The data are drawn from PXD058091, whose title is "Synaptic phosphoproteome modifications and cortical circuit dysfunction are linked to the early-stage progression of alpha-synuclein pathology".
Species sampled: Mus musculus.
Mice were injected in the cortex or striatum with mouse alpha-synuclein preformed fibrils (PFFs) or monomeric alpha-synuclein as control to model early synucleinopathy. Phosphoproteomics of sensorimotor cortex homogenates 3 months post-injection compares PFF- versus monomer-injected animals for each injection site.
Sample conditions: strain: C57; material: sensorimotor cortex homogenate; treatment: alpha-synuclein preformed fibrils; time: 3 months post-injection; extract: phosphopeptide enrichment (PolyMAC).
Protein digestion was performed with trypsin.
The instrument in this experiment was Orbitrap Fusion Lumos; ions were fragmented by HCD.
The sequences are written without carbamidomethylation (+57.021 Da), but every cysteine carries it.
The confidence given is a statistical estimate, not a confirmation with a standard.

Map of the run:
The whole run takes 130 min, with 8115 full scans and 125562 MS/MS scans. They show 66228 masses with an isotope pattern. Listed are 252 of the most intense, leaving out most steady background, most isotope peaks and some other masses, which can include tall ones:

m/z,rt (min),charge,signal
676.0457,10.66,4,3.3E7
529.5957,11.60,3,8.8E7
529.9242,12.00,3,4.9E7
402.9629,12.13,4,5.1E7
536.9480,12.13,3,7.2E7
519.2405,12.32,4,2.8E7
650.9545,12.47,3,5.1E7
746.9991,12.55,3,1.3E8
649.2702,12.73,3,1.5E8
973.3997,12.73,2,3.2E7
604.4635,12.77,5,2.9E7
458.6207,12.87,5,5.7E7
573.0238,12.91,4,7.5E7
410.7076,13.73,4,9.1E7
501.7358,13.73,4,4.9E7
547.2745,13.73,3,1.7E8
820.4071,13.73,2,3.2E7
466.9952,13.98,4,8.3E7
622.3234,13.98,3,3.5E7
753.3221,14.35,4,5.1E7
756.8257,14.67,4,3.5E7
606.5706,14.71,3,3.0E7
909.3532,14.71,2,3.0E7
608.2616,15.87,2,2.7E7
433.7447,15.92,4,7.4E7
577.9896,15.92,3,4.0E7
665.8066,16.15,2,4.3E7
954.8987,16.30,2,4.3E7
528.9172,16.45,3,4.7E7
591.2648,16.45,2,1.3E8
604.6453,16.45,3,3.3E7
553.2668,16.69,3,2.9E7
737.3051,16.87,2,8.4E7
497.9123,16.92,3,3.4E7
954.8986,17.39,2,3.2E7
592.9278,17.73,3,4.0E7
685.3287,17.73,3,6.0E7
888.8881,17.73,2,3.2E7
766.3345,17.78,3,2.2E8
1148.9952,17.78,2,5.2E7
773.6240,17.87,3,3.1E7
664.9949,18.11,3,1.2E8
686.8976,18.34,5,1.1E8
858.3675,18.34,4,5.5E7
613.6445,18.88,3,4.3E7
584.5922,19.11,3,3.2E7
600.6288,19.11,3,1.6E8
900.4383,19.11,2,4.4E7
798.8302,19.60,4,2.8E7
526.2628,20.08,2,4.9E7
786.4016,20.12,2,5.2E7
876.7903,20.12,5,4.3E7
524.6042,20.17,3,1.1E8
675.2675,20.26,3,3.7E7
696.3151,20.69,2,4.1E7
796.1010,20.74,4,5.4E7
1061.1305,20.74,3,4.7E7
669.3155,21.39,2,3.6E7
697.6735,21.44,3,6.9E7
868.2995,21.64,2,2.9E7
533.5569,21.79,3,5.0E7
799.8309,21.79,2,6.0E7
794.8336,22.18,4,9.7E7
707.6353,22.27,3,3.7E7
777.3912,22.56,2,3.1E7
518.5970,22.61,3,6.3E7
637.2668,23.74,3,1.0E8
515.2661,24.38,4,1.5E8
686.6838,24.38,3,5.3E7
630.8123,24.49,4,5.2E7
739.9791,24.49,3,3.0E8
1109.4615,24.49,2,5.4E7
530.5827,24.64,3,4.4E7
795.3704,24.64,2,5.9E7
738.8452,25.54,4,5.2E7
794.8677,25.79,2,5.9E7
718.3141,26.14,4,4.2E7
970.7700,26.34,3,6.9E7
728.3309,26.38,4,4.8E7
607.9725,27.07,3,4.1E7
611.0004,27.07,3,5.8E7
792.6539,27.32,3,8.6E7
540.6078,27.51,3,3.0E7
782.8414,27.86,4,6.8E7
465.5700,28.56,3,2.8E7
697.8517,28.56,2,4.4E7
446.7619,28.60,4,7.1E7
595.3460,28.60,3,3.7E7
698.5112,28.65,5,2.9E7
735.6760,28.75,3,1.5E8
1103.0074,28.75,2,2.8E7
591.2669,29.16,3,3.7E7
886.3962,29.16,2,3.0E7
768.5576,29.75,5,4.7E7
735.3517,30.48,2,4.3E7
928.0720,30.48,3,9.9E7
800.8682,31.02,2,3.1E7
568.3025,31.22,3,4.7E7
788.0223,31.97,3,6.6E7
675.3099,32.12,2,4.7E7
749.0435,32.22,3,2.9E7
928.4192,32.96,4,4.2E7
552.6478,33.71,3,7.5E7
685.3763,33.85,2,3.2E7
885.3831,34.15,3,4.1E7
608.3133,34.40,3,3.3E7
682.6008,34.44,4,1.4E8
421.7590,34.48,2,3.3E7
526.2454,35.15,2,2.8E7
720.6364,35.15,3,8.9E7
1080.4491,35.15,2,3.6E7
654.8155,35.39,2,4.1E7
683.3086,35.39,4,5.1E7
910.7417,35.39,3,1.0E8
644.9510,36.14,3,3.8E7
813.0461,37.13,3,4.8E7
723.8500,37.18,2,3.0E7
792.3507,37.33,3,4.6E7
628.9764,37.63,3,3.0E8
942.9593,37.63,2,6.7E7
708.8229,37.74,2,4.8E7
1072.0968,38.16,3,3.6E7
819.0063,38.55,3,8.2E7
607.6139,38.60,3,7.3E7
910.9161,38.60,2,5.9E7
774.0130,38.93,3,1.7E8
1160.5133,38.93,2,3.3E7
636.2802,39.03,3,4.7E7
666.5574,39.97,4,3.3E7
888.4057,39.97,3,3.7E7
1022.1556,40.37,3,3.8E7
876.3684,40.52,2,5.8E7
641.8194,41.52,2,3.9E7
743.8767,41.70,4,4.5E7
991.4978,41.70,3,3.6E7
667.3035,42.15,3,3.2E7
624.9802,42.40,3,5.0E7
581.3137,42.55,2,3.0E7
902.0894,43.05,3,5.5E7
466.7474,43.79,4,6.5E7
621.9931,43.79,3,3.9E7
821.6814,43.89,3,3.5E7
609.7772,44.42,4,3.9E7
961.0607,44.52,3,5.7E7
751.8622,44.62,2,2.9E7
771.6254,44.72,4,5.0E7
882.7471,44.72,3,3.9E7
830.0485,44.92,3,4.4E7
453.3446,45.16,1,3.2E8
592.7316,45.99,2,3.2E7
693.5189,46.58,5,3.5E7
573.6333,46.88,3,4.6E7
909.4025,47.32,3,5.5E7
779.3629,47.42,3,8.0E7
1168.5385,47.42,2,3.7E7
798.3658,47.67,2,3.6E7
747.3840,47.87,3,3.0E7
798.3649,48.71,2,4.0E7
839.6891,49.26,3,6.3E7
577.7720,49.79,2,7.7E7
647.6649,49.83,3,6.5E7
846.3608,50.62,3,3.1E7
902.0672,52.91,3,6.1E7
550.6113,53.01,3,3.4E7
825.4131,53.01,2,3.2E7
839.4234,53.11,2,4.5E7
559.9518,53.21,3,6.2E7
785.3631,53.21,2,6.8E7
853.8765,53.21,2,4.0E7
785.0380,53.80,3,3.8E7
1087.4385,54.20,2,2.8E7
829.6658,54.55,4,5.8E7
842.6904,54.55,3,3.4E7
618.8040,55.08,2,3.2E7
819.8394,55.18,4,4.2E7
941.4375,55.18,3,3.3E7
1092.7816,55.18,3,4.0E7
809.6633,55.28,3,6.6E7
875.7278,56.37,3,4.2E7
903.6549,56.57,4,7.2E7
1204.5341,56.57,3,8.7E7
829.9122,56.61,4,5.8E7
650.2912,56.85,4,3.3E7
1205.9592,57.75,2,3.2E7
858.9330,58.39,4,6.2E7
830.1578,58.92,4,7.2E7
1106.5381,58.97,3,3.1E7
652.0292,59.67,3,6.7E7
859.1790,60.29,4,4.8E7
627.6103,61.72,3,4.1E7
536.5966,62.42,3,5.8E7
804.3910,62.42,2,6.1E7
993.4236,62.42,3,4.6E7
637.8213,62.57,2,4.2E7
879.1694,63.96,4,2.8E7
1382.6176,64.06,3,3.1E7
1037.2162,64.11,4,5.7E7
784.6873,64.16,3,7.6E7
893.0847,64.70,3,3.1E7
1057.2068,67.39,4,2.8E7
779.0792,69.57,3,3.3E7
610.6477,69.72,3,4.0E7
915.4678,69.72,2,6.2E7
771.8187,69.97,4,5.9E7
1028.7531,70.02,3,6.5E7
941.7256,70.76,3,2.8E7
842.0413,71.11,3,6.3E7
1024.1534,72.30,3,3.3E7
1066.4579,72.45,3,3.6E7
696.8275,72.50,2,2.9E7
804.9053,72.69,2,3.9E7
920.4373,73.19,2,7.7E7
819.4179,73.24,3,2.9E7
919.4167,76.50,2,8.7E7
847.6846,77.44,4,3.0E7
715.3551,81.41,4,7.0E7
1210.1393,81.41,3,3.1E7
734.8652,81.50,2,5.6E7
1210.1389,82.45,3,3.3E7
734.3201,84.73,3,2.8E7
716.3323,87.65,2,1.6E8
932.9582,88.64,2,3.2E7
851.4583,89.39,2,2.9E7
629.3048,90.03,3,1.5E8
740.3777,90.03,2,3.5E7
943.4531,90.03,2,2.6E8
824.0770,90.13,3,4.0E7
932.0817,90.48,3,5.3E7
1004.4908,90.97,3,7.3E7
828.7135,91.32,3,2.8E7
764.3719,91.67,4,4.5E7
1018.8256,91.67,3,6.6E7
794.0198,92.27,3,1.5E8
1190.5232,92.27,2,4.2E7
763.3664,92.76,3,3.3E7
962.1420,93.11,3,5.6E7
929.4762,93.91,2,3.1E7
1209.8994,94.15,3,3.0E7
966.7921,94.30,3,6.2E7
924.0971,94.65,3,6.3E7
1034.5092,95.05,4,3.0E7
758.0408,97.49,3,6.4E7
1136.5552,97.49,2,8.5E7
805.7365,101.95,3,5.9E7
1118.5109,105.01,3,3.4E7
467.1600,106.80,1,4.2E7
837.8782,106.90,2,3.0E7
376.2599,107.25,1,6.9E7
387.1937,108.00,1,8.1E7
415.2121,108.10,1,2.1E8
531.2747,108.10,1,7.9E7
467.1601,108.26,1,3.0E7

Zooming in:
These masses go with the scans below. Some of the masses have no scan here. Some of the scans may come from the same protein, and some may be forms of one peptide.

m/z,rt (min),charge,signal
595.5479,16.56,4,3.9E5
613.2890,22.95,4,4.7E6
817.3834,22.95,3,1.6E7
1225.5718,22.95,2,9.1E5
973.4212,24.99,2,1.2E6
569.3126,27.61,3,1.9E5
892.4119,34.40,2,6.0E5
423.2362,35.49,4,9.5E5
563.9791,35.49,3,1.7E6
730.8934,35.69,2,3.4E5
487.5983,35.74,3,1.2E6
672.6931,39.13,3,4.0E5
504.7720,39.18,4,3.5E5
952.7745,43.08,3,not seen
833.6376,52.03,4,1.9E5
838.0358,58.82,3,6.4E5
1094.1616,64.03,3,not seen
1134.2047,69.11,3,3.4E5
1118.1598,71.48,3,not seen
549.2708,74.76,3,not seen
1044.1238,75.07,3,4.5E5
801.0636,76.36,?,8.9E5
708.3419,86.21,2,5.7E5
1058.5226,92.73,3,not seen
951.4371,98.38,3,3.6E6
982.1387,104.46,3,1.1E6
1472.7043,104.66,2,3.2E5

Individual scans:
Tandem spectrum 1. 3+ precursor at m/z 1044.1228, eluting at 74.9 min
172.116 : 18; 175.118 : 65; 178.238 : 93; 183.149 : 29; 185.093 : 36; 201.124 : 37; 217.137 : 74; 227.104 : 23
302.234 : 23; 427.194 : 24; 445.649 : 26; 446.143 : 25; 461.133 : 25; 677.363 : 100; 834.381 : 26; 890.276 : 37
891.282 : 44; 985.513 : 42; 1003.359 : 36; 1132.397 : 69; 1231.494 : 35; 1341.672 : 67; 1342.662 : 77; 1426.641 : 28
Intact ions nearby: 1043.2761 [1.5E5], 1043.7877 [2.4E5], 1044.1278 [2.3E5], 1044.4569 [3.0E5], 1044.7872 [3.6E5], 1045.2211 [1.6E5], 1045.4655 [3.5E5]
Peak assignments: y1+ +R 175.118, y5+ 677.363, b7+ 890.276, b7++ 445.649, b8+ +I 1003.359, b9+ +E 1132.397, y11-H3PO4+ 1341.672, LS internal 201.124, PE internal 227.104, b7+ isotope 891.282
Top candidate: HQM[+15.9949]SCDDIEVLSTGTPLQQES[+79.9663]PELYR selected as M+1
Conf.: more likely than not, 80%
Protein: Junctophilin-3 (Jph3, Q9ET77), if the peptide is right

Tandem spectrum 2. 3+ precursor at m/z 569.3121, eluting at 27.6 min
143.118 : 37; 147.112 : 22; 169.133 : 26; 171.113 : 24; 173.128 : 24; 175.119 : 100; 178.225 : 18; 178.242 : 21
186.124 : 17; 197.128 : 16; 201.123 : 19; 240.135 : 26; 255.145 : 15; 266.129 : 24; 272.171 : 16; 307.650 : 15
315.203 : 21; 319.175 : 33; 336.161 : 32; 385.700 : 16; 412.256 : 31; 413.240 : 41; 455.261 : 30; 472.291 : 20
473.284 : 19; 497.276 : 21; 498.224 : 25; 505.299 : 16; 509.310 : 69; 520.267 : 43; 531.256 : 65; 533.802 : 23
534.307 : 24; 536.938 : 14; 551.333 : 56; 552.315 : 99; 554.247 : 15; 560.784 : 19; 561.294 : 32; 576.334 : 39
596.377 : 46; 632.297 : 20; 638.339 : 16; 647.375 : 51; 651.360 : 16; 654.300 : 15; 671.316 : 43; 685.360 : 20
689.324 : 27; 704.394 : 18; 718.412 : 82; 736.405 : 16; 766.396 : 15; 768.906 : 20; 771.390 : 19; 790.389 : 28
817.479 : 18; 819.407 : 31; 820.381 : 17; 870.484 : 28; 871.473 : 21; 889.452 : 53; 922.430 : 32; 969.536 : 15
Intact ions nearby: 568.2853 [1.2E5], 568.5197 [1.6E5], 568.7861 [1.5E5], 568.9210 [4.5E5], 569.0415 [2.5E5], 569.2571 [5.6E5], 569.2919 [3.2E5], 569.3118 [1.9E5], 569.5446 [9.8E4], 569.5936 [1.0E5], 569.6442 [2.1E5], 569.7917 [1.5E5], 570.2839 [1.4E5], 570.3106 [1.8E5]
Peak assignments: y1+ +K 147.112, y4+ +EKT 505.299, y5+ +A 576.334, y6+ +A 647.375, y7+ +A 718.412, y8+ +V 817.479, b2+ +GL 171.113, b8+ 790.389, b9+ +V 889.452, b3-H2O+ 240.135, a2+ 143.118
Top candidate: GLSM[+15.9949]AKEGVVAAAEKTK
Conf.: almost certain, 99%
Protein: Beta-synuclein (Sncb, Q91ZZ3)

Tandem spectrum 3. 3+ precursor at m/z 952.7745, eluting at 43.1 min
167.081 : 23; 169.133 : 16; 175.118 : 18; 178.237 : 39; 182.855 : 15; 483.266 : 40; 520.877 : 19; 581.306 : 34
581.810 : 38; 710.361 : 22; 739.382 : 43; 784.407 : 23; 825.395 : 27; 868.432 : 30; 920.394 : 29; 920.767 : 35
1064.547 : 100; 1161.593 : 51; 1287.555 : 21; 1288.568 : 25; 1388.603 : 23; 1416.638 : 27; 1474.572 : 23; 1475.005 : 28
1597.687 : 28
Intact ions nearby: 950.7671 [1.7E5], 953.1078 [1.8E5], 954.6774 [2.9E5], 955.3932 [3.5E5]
Peak assignments: y1+ +R 175.118, y5+ 483.266, y8+ +AGQ 739.382, y9+ +E 868.432, y11+ +PV 1064.547, y12+ +P 1161.593, y12++ 581.306, b11+ 1287.555, y12++ isotope 581.810, b11+ isotope 1288.568
Top candidate: ELHYGREESGEQLS[+79.9663]PPVEAGQGPPGR
Conf.: highly likely, 85%
Protein: Zinc finger and BTB domain containing 16 (Zbtb16, Q3UQ17)

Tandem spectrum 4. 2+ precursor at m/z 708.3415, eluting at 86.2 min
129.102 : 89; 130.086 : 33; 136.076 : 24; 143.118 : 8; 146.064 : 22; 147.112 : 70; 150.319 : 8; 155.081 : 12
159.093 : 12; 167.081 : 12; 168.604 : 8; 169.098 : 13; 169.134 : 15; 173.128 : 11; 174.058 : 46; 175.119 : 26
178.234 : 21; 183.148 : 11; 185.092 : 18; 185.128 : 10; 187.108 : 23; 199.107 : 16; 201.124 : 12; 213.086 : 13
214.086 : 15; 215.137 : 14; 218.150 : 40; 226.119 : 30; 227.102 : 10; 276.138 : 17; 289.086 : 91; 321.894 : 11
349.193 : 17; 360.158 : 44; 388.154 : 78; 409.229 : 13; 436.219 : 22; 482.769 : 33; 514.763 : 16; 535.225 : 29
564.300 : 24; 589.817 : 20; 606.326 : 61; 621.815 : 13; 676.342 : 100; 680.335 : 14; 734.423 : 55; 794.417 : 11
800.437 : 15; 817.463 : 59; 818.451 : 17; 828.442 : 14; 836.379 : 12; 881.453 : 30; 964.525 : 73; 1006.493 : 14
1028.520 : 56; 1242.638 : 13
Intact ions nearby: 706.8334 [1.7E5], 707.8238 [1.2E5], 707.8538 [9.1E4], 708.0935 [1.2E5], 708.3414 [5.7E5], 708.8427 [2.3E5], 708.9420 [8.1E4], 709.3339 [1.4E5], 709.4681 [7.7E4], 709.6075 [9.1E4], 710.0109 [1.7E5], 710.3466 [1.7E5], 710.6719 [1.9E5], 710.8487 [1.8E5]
Peak assignments: y1+ +K 147.112, y2+ +A 218.150, y3+ +M 349.193, y4+ +S 436.219, y6+ +GL 606.326, y7+ +K 734.423, y8+ +M[+15.9949] 881.453, y9+ +F 1028.520, y9++ 514.763, y10++ +V 564.300, y11+ +D 1242.638, y11++ 621.815, b1+ +[+42.0106]-M 174.058, b2+ +D 289.086, b3+ +V 388.154, b4+ +F 535.225, y1-H2O+ 129.102, y1-NH3+ 130.086, y2-NH3+ 201.124, y8-CH4SO+ 817.463, y9-CH4SO+ 964.525, y9-CH4SO++ 482.769, y11-CH4SO++ 589.817, a1+ 146.064, a3+ 360.158, precursor-CH4SO++ 676.342, M[+15.9949]K internal 276.138
Top candidate: [+42.0106]-MDVFM[+15.9949]KGLSMAK
Conf.: almost certain, 99%
Protein: Beta-synuclein (Sncb, Q91ZZ3)

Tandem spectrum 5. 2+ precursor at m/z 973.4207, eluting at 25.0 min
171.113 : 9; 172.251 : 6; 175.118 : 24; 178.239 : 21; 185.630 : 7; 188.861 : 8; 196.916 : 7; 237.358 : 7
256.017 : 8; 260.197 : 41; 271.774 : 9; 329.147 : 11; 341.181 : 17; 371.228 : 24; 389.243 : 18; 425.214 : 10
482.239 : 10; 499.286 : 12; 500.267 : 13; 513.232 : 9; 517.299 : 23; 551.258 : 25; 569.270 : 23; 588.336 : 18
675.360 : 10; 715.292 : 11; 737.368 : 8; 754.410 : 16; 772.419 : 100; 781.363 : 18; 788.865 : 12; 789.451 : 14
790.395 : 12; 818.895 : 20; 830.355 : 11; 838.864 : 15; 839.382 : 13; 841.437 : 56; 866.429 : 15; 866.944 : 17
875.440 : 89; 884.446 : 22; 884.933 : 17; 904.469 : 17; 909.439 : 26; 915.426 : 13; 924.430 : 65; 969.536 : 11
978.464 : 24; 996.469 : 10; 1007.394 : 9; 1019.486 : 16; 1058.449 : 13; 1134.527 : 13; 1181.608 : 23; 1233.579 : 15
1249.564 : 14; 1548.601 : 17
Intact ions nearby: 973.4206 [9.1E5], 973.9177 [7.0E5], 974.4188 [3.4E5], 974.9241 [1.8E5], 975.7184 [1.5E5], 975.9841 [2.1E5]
Peak assignments: y2+ +LK 260.197, y3+ +E 389.243, y4+ +Q 517.299, y5+ +A 588.336, y6+ +S 675.360, y7+ +P 772.419, b2+ +LG 171.113, y3-H2O+ 371.228, y4-H2O+ 499.286, y4-NH3+ 500.267, y7-H2O+ 754.410, y8-H3PO4+ 841.437, y9-H3PO4+ 969.536, y11-H3PO4+ 1181.608, y12-NH3++ 715.292, y16-H3PO4++ 788.865, y17-H3PO4++ 839.382, b6-H2O+ 425.214, b7-H2O+ 482.239, b8-H3PO4+ 569.270, b11-H3PO4+ 909.439, precursor-H3PO4++ 924.430, AQE internal 329.147, PDK internal 341.181, PSAQE internal 513.232
Top candidate: LGTGGGGS[+79.9663]PDKS[+79.9663]PSAQELK
Conf.: highly likely, 85%
Alternative assignments: LGT[+79.9663]GGGGSPDKS[+79.9663]PSAQELK [less likely, 15%]
Too few site-determining ions to place the modification firmly.
Protein: E3 ubiquitin-protein ligase CHIP (Stub1, Q9WUD1)

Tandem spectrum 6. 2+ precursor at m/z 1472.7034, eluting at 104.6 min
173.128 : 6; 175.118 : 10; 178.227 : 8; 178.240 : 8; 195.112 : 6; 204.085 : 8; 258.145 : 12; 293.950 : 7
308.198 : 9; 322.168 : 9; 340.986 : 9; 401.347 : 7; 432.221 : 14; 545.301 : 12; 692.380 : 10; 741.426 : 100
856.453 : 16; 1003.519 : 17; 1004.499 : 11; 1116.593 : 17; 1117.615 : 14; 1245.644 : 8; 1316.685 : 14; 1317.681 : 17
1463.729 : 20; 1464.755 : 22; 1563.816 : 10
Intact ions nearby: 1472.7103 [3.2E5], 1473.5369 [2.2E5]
Peak assignments: y1+ +R 175.118, y3+ +QE 432.221, y4+ +I 545.301, y6+ +PV 741.426, y7+ +D 856.453, y8+ +F 1003.519, y9+ +L 1116.593, y10+ +E 1245.644, y11+ +A 1316.685, y12+ +F 1463.729, b3+ +TVG 258.145, a2+ 173.128, y11+ isotope 1317.681
Top candidate: TVGMVAGDEETYEVFAELFDPVIQER
Conf.: highly likely, 90%
Protein: Creatine kinase U-type, mitochondrial (Ckmt1, P30275)

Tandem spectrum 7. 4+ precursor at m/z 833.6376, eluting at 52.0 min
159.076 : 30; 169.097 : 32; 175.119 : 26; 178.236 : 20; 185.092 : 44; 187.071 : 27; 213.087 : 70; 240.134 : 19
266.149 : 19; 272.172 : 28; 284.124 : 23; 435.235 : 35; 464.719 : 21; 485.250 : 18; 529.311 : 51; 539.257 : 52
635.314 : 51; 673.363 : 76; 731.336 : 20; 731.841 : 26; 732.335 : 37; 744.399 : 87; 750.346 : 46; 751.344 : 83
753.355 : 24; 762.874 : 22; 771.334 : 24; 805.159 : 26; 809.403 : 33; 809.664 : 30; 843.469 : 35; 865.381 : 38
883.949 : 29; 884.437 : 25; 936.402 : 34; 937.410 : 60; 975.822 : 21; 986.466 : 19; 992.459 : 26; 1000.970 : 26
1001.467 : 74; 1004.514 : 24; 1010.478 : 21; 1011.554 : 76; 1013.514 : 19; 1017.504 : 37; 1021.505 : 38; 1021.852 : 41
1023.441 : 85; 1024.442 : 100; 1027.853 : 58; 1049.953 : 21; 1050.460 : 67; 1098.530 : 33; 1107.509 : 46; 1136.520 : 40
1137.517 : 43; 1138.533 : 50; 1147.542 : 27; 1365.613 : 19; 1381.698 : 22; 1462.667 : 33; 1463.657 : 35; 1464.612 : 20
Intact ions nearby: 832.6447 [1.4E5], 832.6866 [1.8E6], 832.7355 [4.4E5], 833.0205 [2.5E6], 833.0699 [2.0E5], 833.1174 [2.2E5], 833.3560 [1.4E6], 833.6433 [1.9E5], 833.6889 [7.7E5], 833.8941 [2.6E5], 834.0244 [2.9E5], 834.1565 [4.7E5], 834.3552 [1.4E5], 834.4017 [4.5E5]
Peak assignments: y1+ +R 175.119, y5+ 529.311, y7+ +GS 673.363, y8+ +A 744.399, y9+ +V 843.469, y11+ +PA 1011.554, y15+ 1381.698, b9-H3PO4+ 1050.460
Top candidate: T[+79.9663]S[+79.9663]INSLRSEHTNGAALHPDASPAVAGSPAVSR selected as M+1
Conf.: less likely, 20%
Alternative assignments: T[+79.9663]SINS[+79.9663]LRSEHTNGAALHPDASPAVAGSPAVSR selected as M+1 [less likely, 15%]; T[+79.9663]SINSLRS[+79.9663]EHTNGAALHPDASPAVAGSPAVSR selected as M+1 [less likely, 10%]; TS[+79.9663]INS[+79.9663]LRSEHTNGAALHPDASPAVAGSPAVSR selected as M+1 [less likely, 10%]
Too few site-determining ions to place the modification firmly.
Protein: Junctophilin-3 (Jph3, Q9ET77), if the peptide is right

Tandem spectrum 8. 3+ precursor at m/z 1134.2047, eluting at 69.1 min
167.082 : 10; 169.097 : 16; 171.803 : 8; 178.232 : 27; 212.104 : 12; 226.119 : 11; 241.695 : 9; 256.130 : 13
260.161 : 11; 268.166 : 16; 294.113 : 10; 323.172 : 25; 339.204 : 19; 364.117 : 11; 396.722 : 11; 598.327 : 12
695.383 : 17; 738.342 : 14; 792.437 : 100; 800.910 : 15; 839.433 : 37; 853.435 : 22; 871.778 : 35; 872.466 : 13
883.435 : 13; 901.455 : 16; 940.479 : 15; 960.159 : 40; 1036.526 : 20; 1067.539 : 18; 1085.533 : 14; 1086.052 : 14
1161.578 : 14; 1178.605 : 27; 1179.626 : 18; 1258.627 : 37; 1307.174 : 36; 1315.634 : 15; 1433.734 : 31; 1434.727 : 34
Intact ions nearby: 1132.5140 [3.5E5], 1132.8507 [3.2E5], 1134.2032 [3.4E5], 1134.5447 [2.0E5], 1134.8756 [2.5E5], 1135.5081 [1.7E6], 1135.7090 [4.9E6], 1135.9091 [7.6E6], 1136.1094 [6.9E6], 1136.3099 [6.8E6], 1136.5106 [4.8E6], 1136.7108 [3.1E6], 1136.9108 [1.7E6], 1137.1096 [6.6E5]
Peak assignments: y6+ 598.327, y7+ +P 695.383, y8+ +P 792.437, y8++ 396.722, y12+ 1178.605, y15+ +PAS 1433.734, b9+ 901.455, y12-NH3+ 1161.578, b2-NH3+ 169.097, b9-H2O+ 883.435, PAS internal 256.130, PLQ internal 339.204, y15+ isotope 1434.727
Top candidate: KGTTPSDLTPDDS[+79.9663]PLQSFPASPTSTPPPAPASR
Conf.: about even, 40%
Alternative assignments: KGTTPSDLTPDDSPLQS[+79.9663]FPASPTSTPPPAPASR [less likely, 10%]
Too few site-determining ions to place the modification firmly.
Protein: Junctophilin-3 (Jph3, Q9ET77), if the peptide is right

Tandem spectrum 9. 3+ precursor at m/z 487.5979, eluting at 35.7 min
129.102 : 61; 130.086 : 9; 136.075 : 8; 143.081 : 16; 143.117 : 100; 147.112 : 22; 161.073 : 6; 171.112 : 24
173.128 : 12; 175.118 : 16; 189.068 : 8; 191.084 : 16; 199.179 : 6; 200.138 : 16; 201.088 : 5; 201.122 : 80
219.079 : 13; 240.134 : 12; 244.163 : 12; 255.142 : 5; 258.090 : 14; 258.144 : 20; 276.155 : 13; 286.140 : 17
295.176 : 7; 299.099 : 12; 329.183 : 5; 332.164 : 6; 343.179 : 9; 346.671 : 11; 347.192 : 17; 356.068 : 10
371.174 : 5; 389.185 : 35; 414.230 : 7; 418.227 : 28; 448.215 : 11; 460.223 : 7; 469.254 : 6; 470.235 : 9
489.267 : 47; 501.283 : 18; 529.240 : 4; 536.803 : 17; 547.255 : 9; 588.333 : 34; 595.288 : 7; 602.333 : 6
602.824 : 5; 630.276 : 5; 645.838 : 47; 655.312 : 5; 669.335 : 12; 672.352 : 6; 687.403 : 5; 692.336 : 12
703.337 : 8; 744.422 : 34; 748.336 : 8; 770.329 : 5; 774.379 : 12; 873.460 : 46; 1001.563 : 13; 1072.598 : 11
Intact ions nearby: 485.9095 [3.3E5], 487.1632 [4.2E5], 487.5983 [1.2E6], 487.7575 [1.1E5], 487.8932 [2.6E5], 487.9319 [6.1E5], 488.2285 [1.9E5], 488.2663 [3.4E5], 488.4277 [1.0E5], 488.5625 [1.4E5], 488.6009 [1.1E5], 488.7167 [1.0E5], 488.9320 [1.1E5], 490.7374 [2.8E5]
Peak assignments: y1+ +K 147.112, y2+ +E 276.155, y3+ +A 347.192, y4+ +A 418.227, y5+ +A 489.267, y6+ +V 588.333, y7+ +V 687.403, y8+ +G 744.422, y10+ +KE 1001.563, y10++ 501.283, y11+ +A 1072.598, y11++ 536.803, y13++ +SM 645.838, b2+ +GL 171.112, b3+ +S 258.144, b4+ +M 389.185, b5+ +A 460.223, b8+ +KEG 774.379, y1-H2O+ 129.102, y1-NH3+ 130.086, y3-H2O+ 329.183, b3-H2O+ 240.134, b4-H2O+ 371.174, a2+ 143.117, AA internal 143.081, LS-CO internal 173.128, SM-CO internal 191.084, AK internal 200.138, AE internal 201.088, LS internal 201.122, SM internal 219.079, EGV internal 286.140, LSM internal 332.164
Top candidate: GLSMAKEGVVAAAEK
Conf.: almost certain, 99%
Protein: Beta-synuclein (Sncb, Q91ZZ3)

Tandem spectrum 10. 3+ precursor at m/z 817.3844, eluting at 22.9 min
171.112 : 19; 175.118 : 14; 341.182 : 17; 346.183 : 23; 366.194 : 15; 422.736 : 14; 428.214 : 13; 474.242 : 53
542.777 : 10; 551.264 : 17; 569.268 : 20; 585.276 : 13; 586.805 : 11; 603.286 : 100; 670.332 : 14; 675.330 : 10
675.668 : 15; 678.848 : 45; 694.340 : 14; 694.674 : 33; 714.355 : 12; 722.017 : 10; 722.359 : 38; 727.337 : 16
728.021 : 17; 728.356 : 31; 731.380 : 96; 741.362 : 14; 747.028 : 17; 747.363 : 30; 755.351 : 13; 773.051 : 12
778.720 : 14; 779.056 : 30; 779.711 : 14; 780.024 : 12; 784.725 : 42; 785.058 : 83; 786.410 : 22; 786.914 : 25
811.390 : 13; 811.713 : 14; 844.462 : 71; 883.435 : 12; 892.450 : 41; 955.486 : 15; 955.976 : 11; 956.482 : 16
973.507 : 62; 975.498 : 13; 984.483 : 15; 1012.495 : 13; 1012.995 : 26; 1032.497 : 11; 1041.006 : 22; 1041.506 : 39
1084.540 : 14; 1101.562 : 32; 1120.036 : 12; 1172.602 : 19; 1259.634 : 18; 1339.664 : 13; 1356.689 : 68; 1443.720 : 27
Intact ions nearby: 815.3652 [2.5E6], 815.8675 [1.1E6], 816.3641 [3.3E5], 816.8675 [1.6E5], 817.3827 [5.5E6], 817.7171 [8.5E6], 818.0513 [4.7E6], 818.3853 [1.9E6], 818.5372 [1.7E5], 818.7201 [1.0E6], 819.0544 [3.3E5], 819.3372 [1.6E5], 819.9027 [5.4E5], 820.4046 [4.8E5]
Peak assignments: y1+ +R 175.118, y3+ +GN 346.183, y4+ +Q 474.242, y5+ +E 603.286, y6+ +K 731.380, y6++ 366.194, y7+ +L 844.462, y7++ 422.736, y8+ +E 973.507, y9+ +Q 1101.562, y10+ +A 1172.602, y10++ 586.805, y11+ +S 1259.634, y12+ +P 1356.689, y12++ 678.848, y13+ +S 1443.720, y13++ 722.359, y14++ +K 786.410, y16++ +PD 892.450, b2+ +LG 171.112, y5-H2O+ 585.276, y6-NH3+ 714.355, y8-NH3+ 956.482, y9-NH3+ 1084.540, y9-NH3++ 542.777, y12-NH3+ 1339.664, y12-NH3++ 670.332, y20-H3PO4++ 1012.495, y21-H3PO4++ 1041.006, y23-H3PO4++ 1120.036, b8-H3PO4+ 569.268, b22-H3PO4++ 1032.497, precursor-H3PO4+++ 784.725, precursor-NH3+++ 811.713, PDK internal 341.182, PDKS internal 428.214, precursor-H3PO4+++ isotope 785.058, y14++ isotope 786.914, y20-H3PO4++ isotope 1012.995, y21-H3PO4++ isotope 1041.506
Top candidate: LGTGGGGS[+79.9663]PDKSPSAQELKEQGNR
Conf.: almost certain, 99%
Protein: E3 ubiquitin-protein ligase CHIP (Stub1, Q9WUD1)

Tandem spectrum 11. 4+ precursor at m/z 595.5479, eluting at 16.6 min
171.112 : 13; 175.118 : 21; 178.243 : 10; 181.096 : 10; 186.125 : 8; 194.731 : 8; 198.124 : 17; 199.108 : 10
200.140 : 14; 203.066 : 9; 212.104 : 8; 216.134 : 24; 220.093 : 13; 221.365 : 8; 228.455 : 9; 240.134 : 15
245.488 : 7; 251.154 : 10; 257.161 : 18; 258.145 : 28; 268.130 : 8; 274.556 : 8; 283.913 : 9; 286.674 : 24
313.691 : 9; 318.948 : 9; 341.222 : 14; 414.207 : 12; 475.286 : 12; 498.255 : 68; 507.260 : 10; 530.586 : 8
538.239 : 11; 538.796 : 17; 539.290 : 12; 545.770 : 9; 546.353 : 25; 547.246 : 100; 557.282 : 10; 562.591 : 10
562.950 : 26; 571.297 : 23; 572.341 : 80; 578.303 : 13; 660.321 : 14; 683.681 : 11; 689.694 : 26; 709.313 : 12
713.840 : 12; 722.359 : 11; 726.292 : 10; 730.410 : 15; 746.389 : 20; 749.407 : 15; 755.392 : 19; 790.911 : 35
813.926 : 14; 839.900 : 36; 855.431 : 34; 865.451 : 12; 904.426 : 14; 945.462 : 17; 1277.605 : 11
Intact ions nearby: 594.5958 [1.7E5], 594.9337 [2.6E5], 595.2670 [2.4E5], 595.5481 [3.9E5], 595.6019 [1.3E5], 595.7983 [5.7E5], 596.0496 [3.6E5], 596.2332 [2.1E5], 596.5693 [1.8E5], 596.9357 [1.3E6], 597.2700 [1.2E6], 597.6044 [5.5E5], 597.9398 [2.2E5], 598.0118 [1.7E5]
Peak assignments: y4+ 475.286, y5+ +P 572.341, y5++ 286.674, y14++ 749.407, y15++ +E 813.926, b2+ +SK 216.134, b15++ 839.900, b16++ +E 904.426, y2-H2O+ 257.161, y2-NH3+ 258.145, y7-NH3+ 755.392, b2-H2O+ 198.124, b2-NH3+ 199.108, b15-H3PO4++ 790.911, b16-H3PO4++ 855.431
Top candidate: SKS[+79.9663]QNKENLRPASSAEPTVQK
Conf.: highly likely, 85%
Protein: Junctophilin-3 (Jph3, Q9ET77)

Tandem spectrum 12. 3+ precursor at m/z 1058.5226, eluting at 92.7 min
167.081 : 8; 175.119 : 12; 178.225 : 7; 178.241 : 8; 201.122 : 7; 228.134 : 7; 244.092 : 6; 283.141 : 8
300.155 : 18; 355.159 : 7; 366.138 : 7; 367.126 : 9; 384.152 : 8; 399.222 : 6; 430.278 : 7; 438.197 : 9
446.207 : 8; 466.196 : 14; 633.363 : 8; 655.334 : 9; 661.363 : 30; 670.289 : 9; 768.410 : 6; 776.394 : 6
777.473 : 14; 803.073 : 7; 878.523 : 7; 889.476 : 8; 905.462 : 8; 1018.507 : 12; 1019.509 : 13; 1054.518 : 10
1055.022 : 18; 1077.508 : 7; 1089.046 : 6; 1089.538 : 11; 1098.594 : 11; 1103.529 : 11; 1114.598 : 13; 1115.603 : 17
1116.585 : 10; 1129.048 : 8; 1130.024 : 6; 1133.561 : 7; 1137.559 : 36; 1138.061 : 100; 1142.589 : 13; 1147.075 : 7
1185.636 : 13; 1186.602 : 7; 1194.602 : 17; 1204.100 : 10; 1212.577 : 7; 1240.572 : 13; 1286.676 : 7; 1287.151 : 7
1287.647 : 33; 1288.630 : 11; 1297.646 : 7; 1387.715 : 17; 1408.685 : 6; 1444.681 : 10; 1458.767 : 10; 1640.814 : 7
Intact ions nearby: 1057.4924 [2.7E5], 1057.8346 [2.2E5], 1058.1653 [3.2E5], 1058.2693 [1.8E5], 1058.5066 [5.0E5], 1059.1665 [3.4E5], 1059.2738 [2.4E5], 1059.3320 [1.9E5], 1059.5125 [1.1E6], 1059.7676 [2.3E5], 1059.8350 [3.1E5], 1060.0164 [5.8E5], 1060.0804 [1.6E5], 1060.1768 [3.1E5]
Peak assignments: y1+ +R 175.119, y4+ +LAA 430.278, y7+ +PLH 777.473, y8+ +T 878.523, y10+ +GY 1098.594, y11+ +S 1185.636, y12+ +T 1286.676, y13+ +T 1387.715, y14+ +A 1458.767, b3+ +ADI 300.155, b4+ +V 399.222, b6+ +QQ 655.334, b7+ +L 768.410, y18-H3PO4++ 905.462
Top candidate: ADIVQQLLQ[+0.9840]QGAS[+79.9663]PNAATTSGYTPLHLAAR
Conf.: less likely, 25%
Alternative assignments: ADIVQQLLQQ[+0.9840]GAS[+79.9663]PNAATTSGYTPLHLAAR [less likely, 25%]; ADIVQQLLQQGAS[+79.9663]PNAATTSGYTPLHLAAR selected as M+1 [less likely, 25%]; ADIVQQLLQQGAS[+79.9663]PN[+0.9840]AATTSGYTPLHLAAR [less likely, 10%]
A deamidated peptide is hard to tell from a heavier isotope of the unmodified one.
Protein: 480-kDa ankyrinG (Ank3, W6PPR4)

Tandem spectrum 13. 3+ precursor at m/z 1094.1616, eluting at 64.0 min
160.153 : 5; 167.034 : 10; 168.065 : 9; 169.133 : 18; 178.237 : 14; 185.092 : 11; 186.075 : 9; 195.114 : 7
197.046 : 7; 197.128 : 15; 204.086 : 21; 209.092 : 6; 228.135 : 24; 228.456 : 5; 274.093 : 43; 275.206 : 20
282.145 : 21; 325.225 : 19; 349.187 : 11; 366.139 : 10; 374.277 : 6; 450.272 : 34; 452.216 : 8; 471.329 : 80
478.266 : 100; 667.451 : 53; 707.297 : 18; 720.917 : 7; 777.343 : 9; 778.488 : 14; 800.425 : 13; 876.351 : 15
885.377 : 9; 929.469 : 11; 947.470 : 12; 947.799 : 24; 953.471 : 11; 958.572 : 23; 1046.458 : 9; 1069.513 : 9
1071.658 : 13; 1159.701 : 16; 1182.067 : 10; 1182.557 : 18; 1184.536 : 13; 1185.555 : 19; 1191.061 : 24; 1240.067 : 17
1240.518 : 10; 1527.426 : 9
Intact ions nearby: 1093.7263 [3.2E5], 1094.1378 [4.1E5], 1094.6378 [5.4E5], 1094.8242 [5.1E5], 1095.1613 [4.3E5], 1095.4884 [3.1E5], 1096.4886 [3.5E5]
Peak assignments: y2+ +KK 275.206, y3+ +V 374.277, y4+ +P 471.329, y6+ +PV 667.451, y8+ +YQ 958.572, y9+ +L 1071.658, b2+ +VQ 228.135, y7-NH3+ 778.488, PVK internal 325.225, PPGAE internal 452.216
Top candidate: VQPPS[+79.9663]PVPPGAEASDSS[+79.9663]DDESLYQPVPVKK
Conf.: less likely, 15%
Alternative assignments: VQPPS[+79.9663]PVPPGAEAS[+79.9663]DSSDDESLYQPVPVKK [less likely, 10%]; VQPPS[+79.9663]PVPPGAEASDS[+79.9663]SDDESLYQPVPVKK [less likely, 10%]; VQPPS[+79.9663]PVPPGAEASDSSDDES[+79.9663]LYQPVPVKK [less likely, 10%]
Too few site-determining ions to place the modification firmly.
Protein: 480-kDa ankyrinG (Ank3, W6PPR4), if the peptide is right

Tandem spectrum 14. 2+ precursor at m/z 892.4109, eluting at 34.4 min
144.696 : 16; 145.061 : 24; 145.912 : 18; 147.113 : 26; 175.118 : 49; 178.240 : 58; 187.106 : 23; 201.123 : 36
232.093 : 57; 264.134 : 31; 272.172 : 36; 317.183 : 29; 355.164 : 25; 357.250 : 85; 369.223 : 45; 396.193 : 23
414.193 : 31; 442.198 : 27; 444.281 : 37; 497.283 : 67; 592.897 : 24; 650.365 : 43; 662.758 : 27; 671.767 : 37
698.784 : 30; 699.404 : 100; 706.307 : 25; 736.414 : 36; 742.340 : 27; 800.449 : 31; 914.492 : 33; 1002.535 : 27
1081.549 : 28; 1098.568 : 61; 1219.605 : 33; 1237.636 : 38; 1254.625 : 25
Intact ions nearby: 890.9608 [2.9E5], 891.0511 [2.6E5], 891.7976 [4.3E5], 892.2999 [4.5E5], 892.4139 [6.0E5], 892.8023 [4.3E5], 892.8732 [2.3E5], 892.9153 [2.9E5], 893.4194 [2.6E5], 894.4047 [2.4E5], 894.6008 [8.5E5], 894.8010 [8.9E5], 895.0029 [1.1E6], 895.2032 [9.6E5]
Peak assignments: y1+ +K 147.113, y3+ +PL 357.250, y4+ +S 444.281, y7+ +PSA 699.404, y8+ +T 800.449, y9+ +N 914.492, y11+ +PS 1098.568, b2+ +SG 145.061, b3+ +S 232.093, y11-NH3+ 1081.549, y13-H3PO4+ 1254.625, b5-H2O+ 414.193
Top candidate: SGSLSSS[+79.9663]PSNTPSASPLK
Conf.: about even, 50%
Alternative assignments: SGSLS[+79.9663]SSPSNTPSASPLK [less likely, 35%]; SGSLSS[+79.9663]SPSNTPSASPLK [less likely, 10%]
Too few site-determining ions to place the modification firmly.
Protein: 480-kDa ankyrinG (Ank3, W6PPR4)

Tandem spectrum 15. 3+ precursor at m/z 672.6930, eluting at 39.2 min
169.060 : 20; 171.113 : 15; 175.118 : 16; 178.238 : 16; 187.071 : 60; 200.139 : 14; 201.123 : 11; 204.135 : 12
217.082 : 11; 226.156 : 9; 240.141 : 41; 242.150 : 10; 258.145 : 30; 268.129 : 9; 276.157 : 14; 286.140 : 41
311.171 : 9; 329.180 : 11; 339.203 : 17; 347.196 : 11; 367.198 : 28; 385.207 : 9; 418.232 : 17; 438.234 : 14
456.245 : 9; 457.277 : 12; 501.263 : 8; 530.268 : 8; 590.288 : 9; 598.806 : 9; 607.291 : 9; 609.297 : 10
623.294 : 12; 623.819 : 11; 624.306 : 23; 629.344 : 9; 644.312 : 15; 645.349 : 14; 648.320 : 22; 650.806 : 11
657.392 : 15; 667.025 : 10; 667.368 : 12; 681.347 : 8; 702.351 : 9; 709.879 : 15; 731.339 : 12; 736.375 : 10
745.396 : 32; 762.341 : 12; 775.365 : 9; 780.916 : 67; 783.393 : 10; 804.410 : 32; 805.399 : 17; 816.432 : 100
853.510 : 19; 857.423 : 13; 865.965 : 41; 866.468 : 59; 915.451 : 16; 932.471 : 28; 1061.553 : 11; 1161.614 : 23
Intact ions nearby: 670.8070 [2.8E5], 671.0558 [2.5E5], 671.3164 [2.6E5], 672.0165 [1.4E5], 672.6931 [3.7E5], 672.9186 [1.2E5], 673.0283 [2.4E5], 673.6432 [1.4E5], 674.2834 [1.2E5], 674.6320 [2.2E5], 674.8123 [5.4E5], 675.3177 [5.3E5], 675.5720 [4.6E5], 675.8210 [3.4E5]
Peak assignments: y2+ +EK 276.157, y3+ +A 347.196, y4+ +A 418.232, y6+ +TE 648.320, y8+ +GV 804.410, y9+ +Q 932.471, y11+ +TK 1161.614, y12++ +K 645.349, y13++ +E 709.879, y14++ +A 745.396, y15++ +A 780.916, y16++ +A 816.432, y17++ +V 865.965, b2+ +EG 187.071, b3+ +V 286.140, b4+ +V 385.207, b5+ +A 456.245, y3-H2O+ 329.180, y9-NH3+ 915.451, b2-H2O+ 169.060, b3-H2O+ 268.129, b4-H2O+ 367.198, b5-H2O+ 438.234, a3+ 258.145, precursor-NH3+++ 667.025, VA internal 171.113, VT internal 201.123, VAA internal 242.150, y17++ isotope 866.468
Top candidate: EGVVAAAEKTKQGVTEAAEK
Conf.: almost certain, 99%
Protein: Beta-synuclein (Sncb, Q91ZZ3)

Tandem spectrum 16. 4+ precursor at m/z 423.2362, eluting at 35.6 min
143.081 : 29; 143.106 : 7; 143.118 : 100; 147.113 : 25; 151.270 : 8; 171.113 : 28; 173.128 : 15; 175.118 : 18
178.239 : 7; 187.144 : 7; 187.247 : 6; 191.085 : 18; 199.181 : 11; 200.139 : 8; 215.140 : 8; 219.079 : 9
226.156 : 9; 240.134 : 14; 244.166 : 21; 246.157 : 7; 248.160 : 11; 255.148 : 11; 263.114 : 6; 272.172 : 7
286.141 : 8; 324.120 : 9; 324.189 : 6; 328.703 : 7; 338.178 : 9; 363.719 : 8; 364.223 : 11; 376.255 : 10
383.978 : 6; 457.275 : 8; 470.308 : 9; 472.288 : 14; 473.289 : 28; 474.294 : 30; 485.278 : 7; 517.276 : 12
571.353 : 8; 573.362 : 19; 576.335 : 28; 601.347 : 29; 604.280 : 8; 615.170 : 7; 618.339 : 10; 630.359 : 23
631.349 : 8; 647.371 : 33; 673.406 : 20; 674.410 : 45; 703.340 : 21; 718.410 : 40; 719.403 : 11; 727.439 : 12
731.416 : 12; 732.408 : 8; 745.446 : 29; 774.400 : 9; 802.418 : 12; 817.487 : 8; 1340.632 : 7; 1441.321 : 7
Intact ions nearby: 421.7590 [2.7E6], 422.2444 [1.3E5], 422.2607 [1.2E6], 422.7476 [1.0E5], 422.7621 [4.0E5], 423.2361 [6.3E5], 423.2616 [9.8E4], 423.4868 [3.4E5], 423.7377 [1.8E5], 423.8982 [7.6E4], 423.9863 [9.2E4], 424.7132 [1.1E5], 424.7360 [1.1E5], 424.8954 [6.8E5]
Against scan 2, this peptide measures about 16.00 Da lighter. Recurring here: that scan's b2+, y1+, y5+, y6+ and y7+.
Peak assignments: y1+ +K 147.113, y2+ +T 248.160, y3+ +K 376.255, y5+ +AE 576.335, y6+ +A 647.371, y6++ 324.189, y7+ +A 718.410, b2+ +GL 171.113, b3-H2O+ 240.134, a2+ 143.118, EGV internal 286.141
Top candidate: GLSMAKEGVVAAAEKTK
Conf.: almost certain, 99%
Protein: Beta-synuclein (Sncb, Q91ZZ3)

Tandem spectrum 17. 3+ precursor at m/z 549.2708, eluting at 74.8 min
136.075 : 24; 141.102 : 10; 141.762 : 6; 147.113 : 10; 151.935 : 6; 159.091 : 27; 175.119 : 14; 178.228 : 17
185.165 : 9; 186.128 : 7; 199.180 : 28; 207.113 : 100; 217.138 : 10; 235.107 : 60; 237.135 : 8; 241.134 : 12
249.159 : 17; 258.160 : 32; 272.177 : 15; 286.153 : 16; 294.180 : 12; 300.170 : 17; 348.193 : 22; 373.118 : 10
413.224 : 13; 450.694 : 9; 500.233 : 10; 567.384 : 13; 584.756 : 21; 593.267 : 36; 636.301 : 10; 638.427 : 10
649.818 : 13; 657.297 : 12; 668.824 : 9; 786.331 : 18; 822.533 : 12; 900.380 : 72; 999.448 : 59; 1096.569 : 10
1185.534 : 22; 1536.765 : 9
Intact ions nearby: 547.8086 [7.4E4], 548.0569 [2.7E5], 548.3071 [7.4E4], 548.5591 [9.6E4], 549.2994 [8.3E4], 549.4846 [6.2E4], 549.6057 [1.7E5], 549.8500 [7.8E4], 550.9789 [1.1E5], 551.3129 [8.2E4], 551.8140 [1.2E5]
Peak assignments: y1+ +R 175.119, y3+ +HT 413.224, y3++ 207.113, y5+ +ED 657.297, y6+ +E 786.331, y7+ +N 900.380, y7++ 450.694, y8+ +V 999.448, y8++ 500.233, y9+ +W 1185.534, y9++ 593.267, y10++ +I 649.818, b2+ +SF 235.107, b3+ +L 348.193, y2-H2O+ 258.160, y9-NH3++ 584.756, IW-CO internal 272.177, WV internal 286.153, IW internal 300.170, imm. W 159.091
Top candidate: SFLIWVNEEDHTR
Conf.: almost certain, 99%
Protein: Creatine kinase U-type, mitochondrial (Ckmt1, P30275)

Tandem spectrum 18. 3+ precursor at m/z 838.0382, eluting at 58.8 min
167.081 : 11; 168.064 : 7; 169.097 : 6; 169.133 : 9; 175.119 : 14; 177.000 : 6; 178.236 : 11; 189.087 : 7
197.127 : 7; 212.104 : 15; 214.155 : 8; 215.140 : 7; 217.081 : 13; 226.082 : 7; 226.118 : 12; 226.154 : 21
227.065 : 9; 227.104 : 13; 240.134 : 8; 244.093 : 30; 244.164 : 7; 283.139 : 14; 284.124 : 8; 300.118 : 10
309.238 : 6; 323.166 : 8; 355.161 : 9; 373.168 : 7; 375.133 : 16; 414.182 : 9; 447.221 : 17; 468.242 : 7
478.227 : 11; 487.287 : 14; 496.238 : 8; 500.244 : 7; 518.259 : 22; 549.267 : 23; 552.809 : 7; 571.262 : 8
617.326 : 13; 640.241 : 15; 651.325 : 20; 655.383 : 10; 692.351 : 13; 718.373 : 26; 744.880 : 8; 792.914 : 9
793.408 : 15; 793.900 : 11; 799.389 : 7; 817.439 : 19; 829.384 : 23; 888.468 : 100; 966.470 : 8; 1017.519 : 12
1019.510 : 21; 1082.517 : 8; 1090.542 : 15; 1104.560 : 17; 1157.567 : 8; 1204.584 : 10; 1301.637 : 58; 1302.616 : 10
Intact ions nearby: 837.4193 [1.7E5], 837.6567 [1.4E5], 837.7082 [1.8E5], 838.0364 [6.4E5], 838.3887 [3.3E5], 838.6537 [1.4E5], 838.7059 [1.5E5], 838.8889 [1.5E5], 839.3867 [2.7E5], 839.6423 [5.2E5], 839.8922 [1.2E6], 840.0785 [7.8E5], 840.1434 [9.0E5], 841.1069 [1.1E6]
Peak assignments: y4+ 447.221, y5+ +A 518.259, y6+ +V 617.326, y7+ +T 718.373, y8+ +V 817.439, y9+ +A 888.468, y10+ +E 1017.519, y11+ +S 1104.560, y3-NH3+ 373.168, y5-H2O+ 500.244, b5-H3PO4+ 496.238, PSD internal 300.118
Top candidate: SS[+79.9663]PEIAPSDVTDESEAVTVAGNEK
Conf.: about even, 45%
Alternative assignments: S[+79.9663]SPEIAPSDVTDESEAVTVAGNEK [less likely, 15%]; SSPEIAPS[+79.9663]DVTDESEAVTVAGNEK [less likely, 15%]; SSPEIAPSDVT[+79.9663]DESEAVTVAGNEK [less likely, 10%]
Too few site-determining ions to place the modification firmly.
Protein: Epidermal growth factor receptor substrate 15 (Eps15, P42567)

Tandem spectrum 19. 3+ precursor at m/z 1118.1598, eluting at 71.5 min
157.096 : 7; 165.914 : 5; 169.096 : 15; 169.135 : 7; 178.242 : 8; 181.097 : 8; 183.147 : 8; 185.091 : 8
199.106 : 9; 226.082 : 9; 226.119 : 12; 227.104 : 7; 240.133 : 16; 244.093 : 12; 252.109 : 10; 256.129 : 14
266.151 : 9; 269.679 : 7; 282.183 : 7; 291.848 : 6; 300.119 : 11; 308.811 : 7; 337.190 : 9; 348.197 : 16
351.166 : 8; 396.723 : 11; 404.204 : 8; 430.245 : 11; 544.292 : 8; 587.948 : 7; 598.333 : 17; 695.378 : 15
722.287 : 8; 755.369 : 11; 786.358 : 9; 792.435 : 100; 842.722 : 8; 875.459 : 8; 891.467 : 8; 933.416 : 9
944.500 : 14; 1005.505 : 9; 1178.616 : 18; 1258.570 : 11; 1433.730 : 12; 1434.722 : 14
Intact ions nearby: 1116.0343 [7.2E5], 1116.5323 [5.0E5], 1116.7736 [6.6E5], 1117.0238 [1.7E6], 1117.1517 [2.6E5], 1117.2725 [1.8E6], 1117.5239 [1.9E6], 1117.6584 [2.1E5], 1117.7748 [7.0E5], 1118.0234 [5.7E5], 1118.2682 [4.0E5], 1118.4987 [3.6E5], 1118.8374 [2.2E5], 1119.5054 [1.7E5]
Peak assignments: no ion series assigned
Top candidate: no peptide assigned

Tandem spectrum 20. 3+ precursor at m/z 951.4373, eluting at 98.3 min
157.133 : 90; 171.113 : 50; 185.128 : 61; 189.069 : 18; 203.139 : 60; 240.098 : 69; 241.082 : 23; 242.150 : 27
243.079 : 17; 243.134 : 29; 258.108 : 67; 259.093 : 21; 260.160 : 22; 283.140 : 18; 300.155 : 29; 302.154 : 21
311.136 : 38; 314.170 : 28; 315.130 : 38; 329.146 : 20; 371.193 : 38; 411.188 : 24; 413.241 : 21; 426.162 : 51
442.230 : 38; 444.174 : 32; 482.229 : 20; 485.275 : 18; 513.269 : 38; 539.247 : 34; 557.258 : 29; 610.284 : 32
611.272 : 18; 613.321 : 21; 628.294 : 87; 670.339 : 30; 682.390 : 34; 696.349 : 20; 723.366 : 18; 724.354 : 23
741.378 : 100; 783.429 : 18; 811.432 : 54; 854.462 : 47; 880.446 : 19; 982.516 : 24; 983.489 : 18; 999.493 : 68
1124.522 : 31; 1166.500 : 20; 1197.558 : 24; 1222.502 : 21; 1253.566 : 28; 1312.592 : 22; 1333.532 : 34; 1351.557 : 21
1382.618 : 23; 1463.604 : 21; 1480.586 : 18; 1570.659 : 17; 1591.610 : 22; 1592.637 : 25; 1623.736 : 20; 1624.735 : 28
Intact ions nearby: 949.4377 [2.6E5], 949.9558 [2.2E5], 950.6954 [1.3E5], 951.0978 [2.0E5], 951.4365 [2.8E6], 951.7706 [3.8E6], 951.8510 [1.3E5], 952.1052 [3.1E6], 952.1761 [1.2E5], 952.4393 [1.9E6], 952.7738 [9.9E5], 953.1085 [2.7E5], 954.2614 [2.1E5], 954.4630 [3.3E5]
Peak assignments: y2+ +LA 203.139, y3+ +G 260.160, b2+ +AI 185.128, b3+ +E 314.170, b4+ +Q 442.230, b5+ +A 513.269, b6+ +D 628.294, b7+ +L 741.378, b8+ +L 854.462, b9+ +Q 982.516, y3-H2O+ 242.150, y24-NH3++ 1382.618, b6-H2O+ 610.284, b6-NH3+ 611.272, b7-H2O+ 723.366, b7-NH3+ 724.354, a2+ 157.133, a5+ 485.275, ADL internal 300.155, MGL internal 302.154, EQA-H2O internal 311.136, QAD internal 315.130, EQA internal 329.146, IEQ internal 371.193, ADLL internal 413.241, EQAD internal 444.174, PRSVLE internal 682.390
Top candidate: AIEQADLLQEEDES[+79.9663]PRSVLEEMGLA
Conf.: more likely than not, 65%
Alternative assignments: AIEQADLLQEEDESPRS[+79.9663]VLEEMGLA [less likely, 25%]
Too few site-determining ions to place the modification firmly.
Protein: AP-1 complex subunit sigma-1A (Ap1s1, P61967)

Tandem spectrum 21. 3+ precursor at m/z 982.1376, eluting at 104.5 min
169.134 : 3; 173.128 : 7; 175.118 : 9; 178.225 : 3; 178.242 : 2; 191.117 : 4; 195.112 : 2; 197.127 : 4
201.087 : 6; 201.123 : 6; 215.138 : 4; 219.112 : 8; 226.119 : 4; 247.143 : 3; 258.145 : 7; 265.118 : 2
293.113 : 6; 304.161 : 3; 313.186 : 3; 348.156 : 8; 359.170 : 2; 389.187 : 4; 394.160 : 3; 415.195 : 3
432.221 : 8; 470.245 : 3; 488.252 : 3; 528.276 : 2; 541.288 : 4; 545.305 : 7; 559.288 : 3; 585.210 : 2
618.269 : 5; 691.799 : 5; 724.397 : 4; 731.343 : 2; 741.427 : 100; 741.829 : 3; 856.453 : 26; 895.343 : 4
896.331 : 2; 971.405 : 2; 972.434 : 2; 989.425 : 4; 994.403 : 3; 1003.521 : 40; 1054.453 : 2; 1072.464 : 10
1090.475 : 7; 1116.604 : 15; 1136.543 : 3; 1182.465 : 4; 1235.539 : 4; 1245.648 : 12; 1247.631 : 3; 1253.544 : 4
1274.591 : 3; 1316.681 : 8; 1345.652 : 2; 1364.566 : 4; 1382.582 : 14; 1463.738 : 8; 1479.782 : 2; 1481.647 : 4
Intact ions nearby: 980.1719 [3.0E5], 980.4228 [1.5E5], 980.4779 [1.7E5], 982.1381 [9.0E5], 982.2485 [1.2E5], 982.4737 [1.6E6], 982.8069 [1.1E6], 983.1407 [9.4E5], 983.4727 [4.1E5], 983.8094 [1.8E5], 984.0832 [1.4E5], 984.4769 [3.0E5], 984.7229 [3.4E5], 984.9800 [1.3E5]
Same neutral mass as scan 6, at another charge and at about the same time. Shared peaks include scan 6's y3+, y4+, y6+, y7+, y8+, y9+, y10+ and y11+.
Peak assignments: y1+ +R 175.118, y2+ +E 304.161, y3+ +Q 432.221, y4+ +I 545.305, y6+ +PV 741.427, y7+ +D 856.453, y8+ +F 1003.521, y9+ +L 1116.604, y10+ +E 1245.648, y11+ +A 1316.681, b2+ +TV 201.123, b3+ +G 258.145, b4+ +M 389.187, b5+ +V 488.252, b6+ +A 559.288, b8+ +GD 731.343, b10+ +EE 989.425, b11+ +T 1090.475, b12+ +Y 1253.544, b13+ +E 1382.582, b14+ +V 1481.647, y3-NH3+ 415.195, y4-NH3+ 528.276, y6-NH3+ 724.397, b5-H2O+ 470.245, b10-H2O+ 971.405, b11-H2O+ 1072.464, b12-H2O+ 1235.539, b13-H2O+ 1364.566, a2+ 173.128, PV-CO internal 169.134, FA-CO internal 191.117, PV internal 197.127, AE internal 201.087, FA internal 219.112, VF internal 247.143, TY internal 265.118, YE internal 293.113, FAE internal 348.156, ETY internal 394.160
Top candidate: TVGMVAGDEETYEVFAELFDPVIQER
Conf.: almost certain, 99%
Protein: Creatine kinase U-type, mitochondrial (Ckmt1, P30275)

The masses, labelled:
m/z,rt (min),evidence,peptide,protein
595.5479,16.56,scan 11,SKS[+79.9663]QNKENLRPASSAEPTVQK,Jph3
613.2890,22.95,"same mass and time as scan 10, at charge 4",LGTGGGGS[+79.9663]PDKSPSAQELKEQGNR,Stub1
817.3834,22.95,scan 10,LGTGGGGS[+79.9663]PDKSPSAQELKEQGNR,Stub1
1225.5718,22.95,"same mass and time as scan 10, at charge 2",LGTGGGGS[+79.9663]PDKSPSAQELKEQGNR,Stub1
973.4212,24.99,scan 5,LGTGGGGS[+79.9663]PDKS[+79.9663]PSAQELK (site uncertain),Stub1
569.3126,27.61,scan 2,GLSM[+15.9949]AKEGVVAAAEKTK,Sncb
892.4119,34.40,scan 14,SGSLSSS[+79.9663]PSNTPSASPLK (site uncertain),Ank3
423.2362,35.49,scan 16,GLSMAKEGVVAAAEKTK,Sncb
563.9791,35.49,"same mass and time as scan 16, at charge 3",GLSMAKEGVVAAAEKTK,Sncb
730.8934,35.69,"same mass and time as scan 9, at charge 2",GLSMAKEGVVAAAEK,Sncb
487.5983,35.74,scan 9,GLSMAKEGVVAAAEK,Sncb
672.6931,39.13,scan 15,EGVVAAAEKTKQGVTEAAEK,Sncb
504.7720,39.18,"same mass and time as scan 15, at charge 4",EGVVAAAEKTKQGVTEAAEK,Sncb
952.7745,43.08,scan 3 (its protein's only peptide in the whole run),ELHYGREESGEQLS[+79.9663]PPVEAGQGPPGR,Zbtb16 (rests on one peptide)
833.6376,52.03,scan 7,T[+79.9663]S[+79.9663]INSLRSEHTNGAALHPDASPAVAGSPAVSR selected as M+1 (only a guess),"Jph3, if the peptide is right"
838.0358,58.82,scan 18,SS[+79.9663]PEIAPSDVTDESEAVTVAGNEK (site uncertain),Eps15
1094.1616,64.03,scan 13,VQPPS[+79.9663]PVPPGAEASDSS[+79.9663]DDESLYQPVPVKK (only a guess),"Ank3, if the peptide is right"
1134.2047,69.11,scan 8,KGTTPSDLTPDDS[+79.9663]PLQSFPASPTSTPPPAPASR (only a guess),"Jph3, if the peptide is right"
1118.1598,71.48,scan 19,no label,-
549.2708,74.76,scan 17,SFLIWVNEEDHTR,Ckmt1
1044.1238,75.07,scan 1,HQM[+15.9949]SCDDIEVLSTGTPLQQES[+79.9663]PELYR selected as M+1 (uncertain),"Jph3, if the peptide is right"
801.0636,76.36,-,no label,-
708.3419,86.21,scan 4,[+42.0106]-MDVFM[+15.9949]KGLSMAK,Sncb
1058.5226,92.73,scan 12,ADIVQQLLQ[+0.9840]QGAS[+79.9663]PNAATTSGYTPLHLAAR (uncertain),Ank3
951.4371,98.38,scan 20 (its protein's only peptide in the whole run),AIEQADLLQEEDES[+79.9663]PRSVLEEMGLA (site uncertain),Ap1s1 (rests on one peptide)
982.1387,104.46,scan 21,TVGMVAGDEETYEVFAELFDPVIQER,Ckmt1
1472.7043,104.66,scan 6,TVGMVAGDEETYEVFAELFDPVIQER,Ckmt1

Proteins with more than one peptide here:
- Scans 2, 4, 9, 15 and 16: 4 peptides of Beta-synuclein (Sncb, Q91ZZ3). These scans cover residues 1-32 of its 133 residues.
- Scans 5 and 10: 2 peptides of E3 ubiquitin-protein ligase CHIP (Stub1, Q9WUD1). These scans cover residues 13-36 of its 304 residues.
- Scans 6, 17 and 21: 2 peptides of Creatine kinase U-type, mitochondrial (Ckmt1, P30275). These scans cover residues 105-130 and 258-270 of its 418 residues.
- Scans 12 and 14: 2 peptides of 480-kDa ankyrinG (Ank3, W6PPR4). These scans cover residues 512-541 and 1520-1537 of its 4332 residues. Scan 13 may belong here too.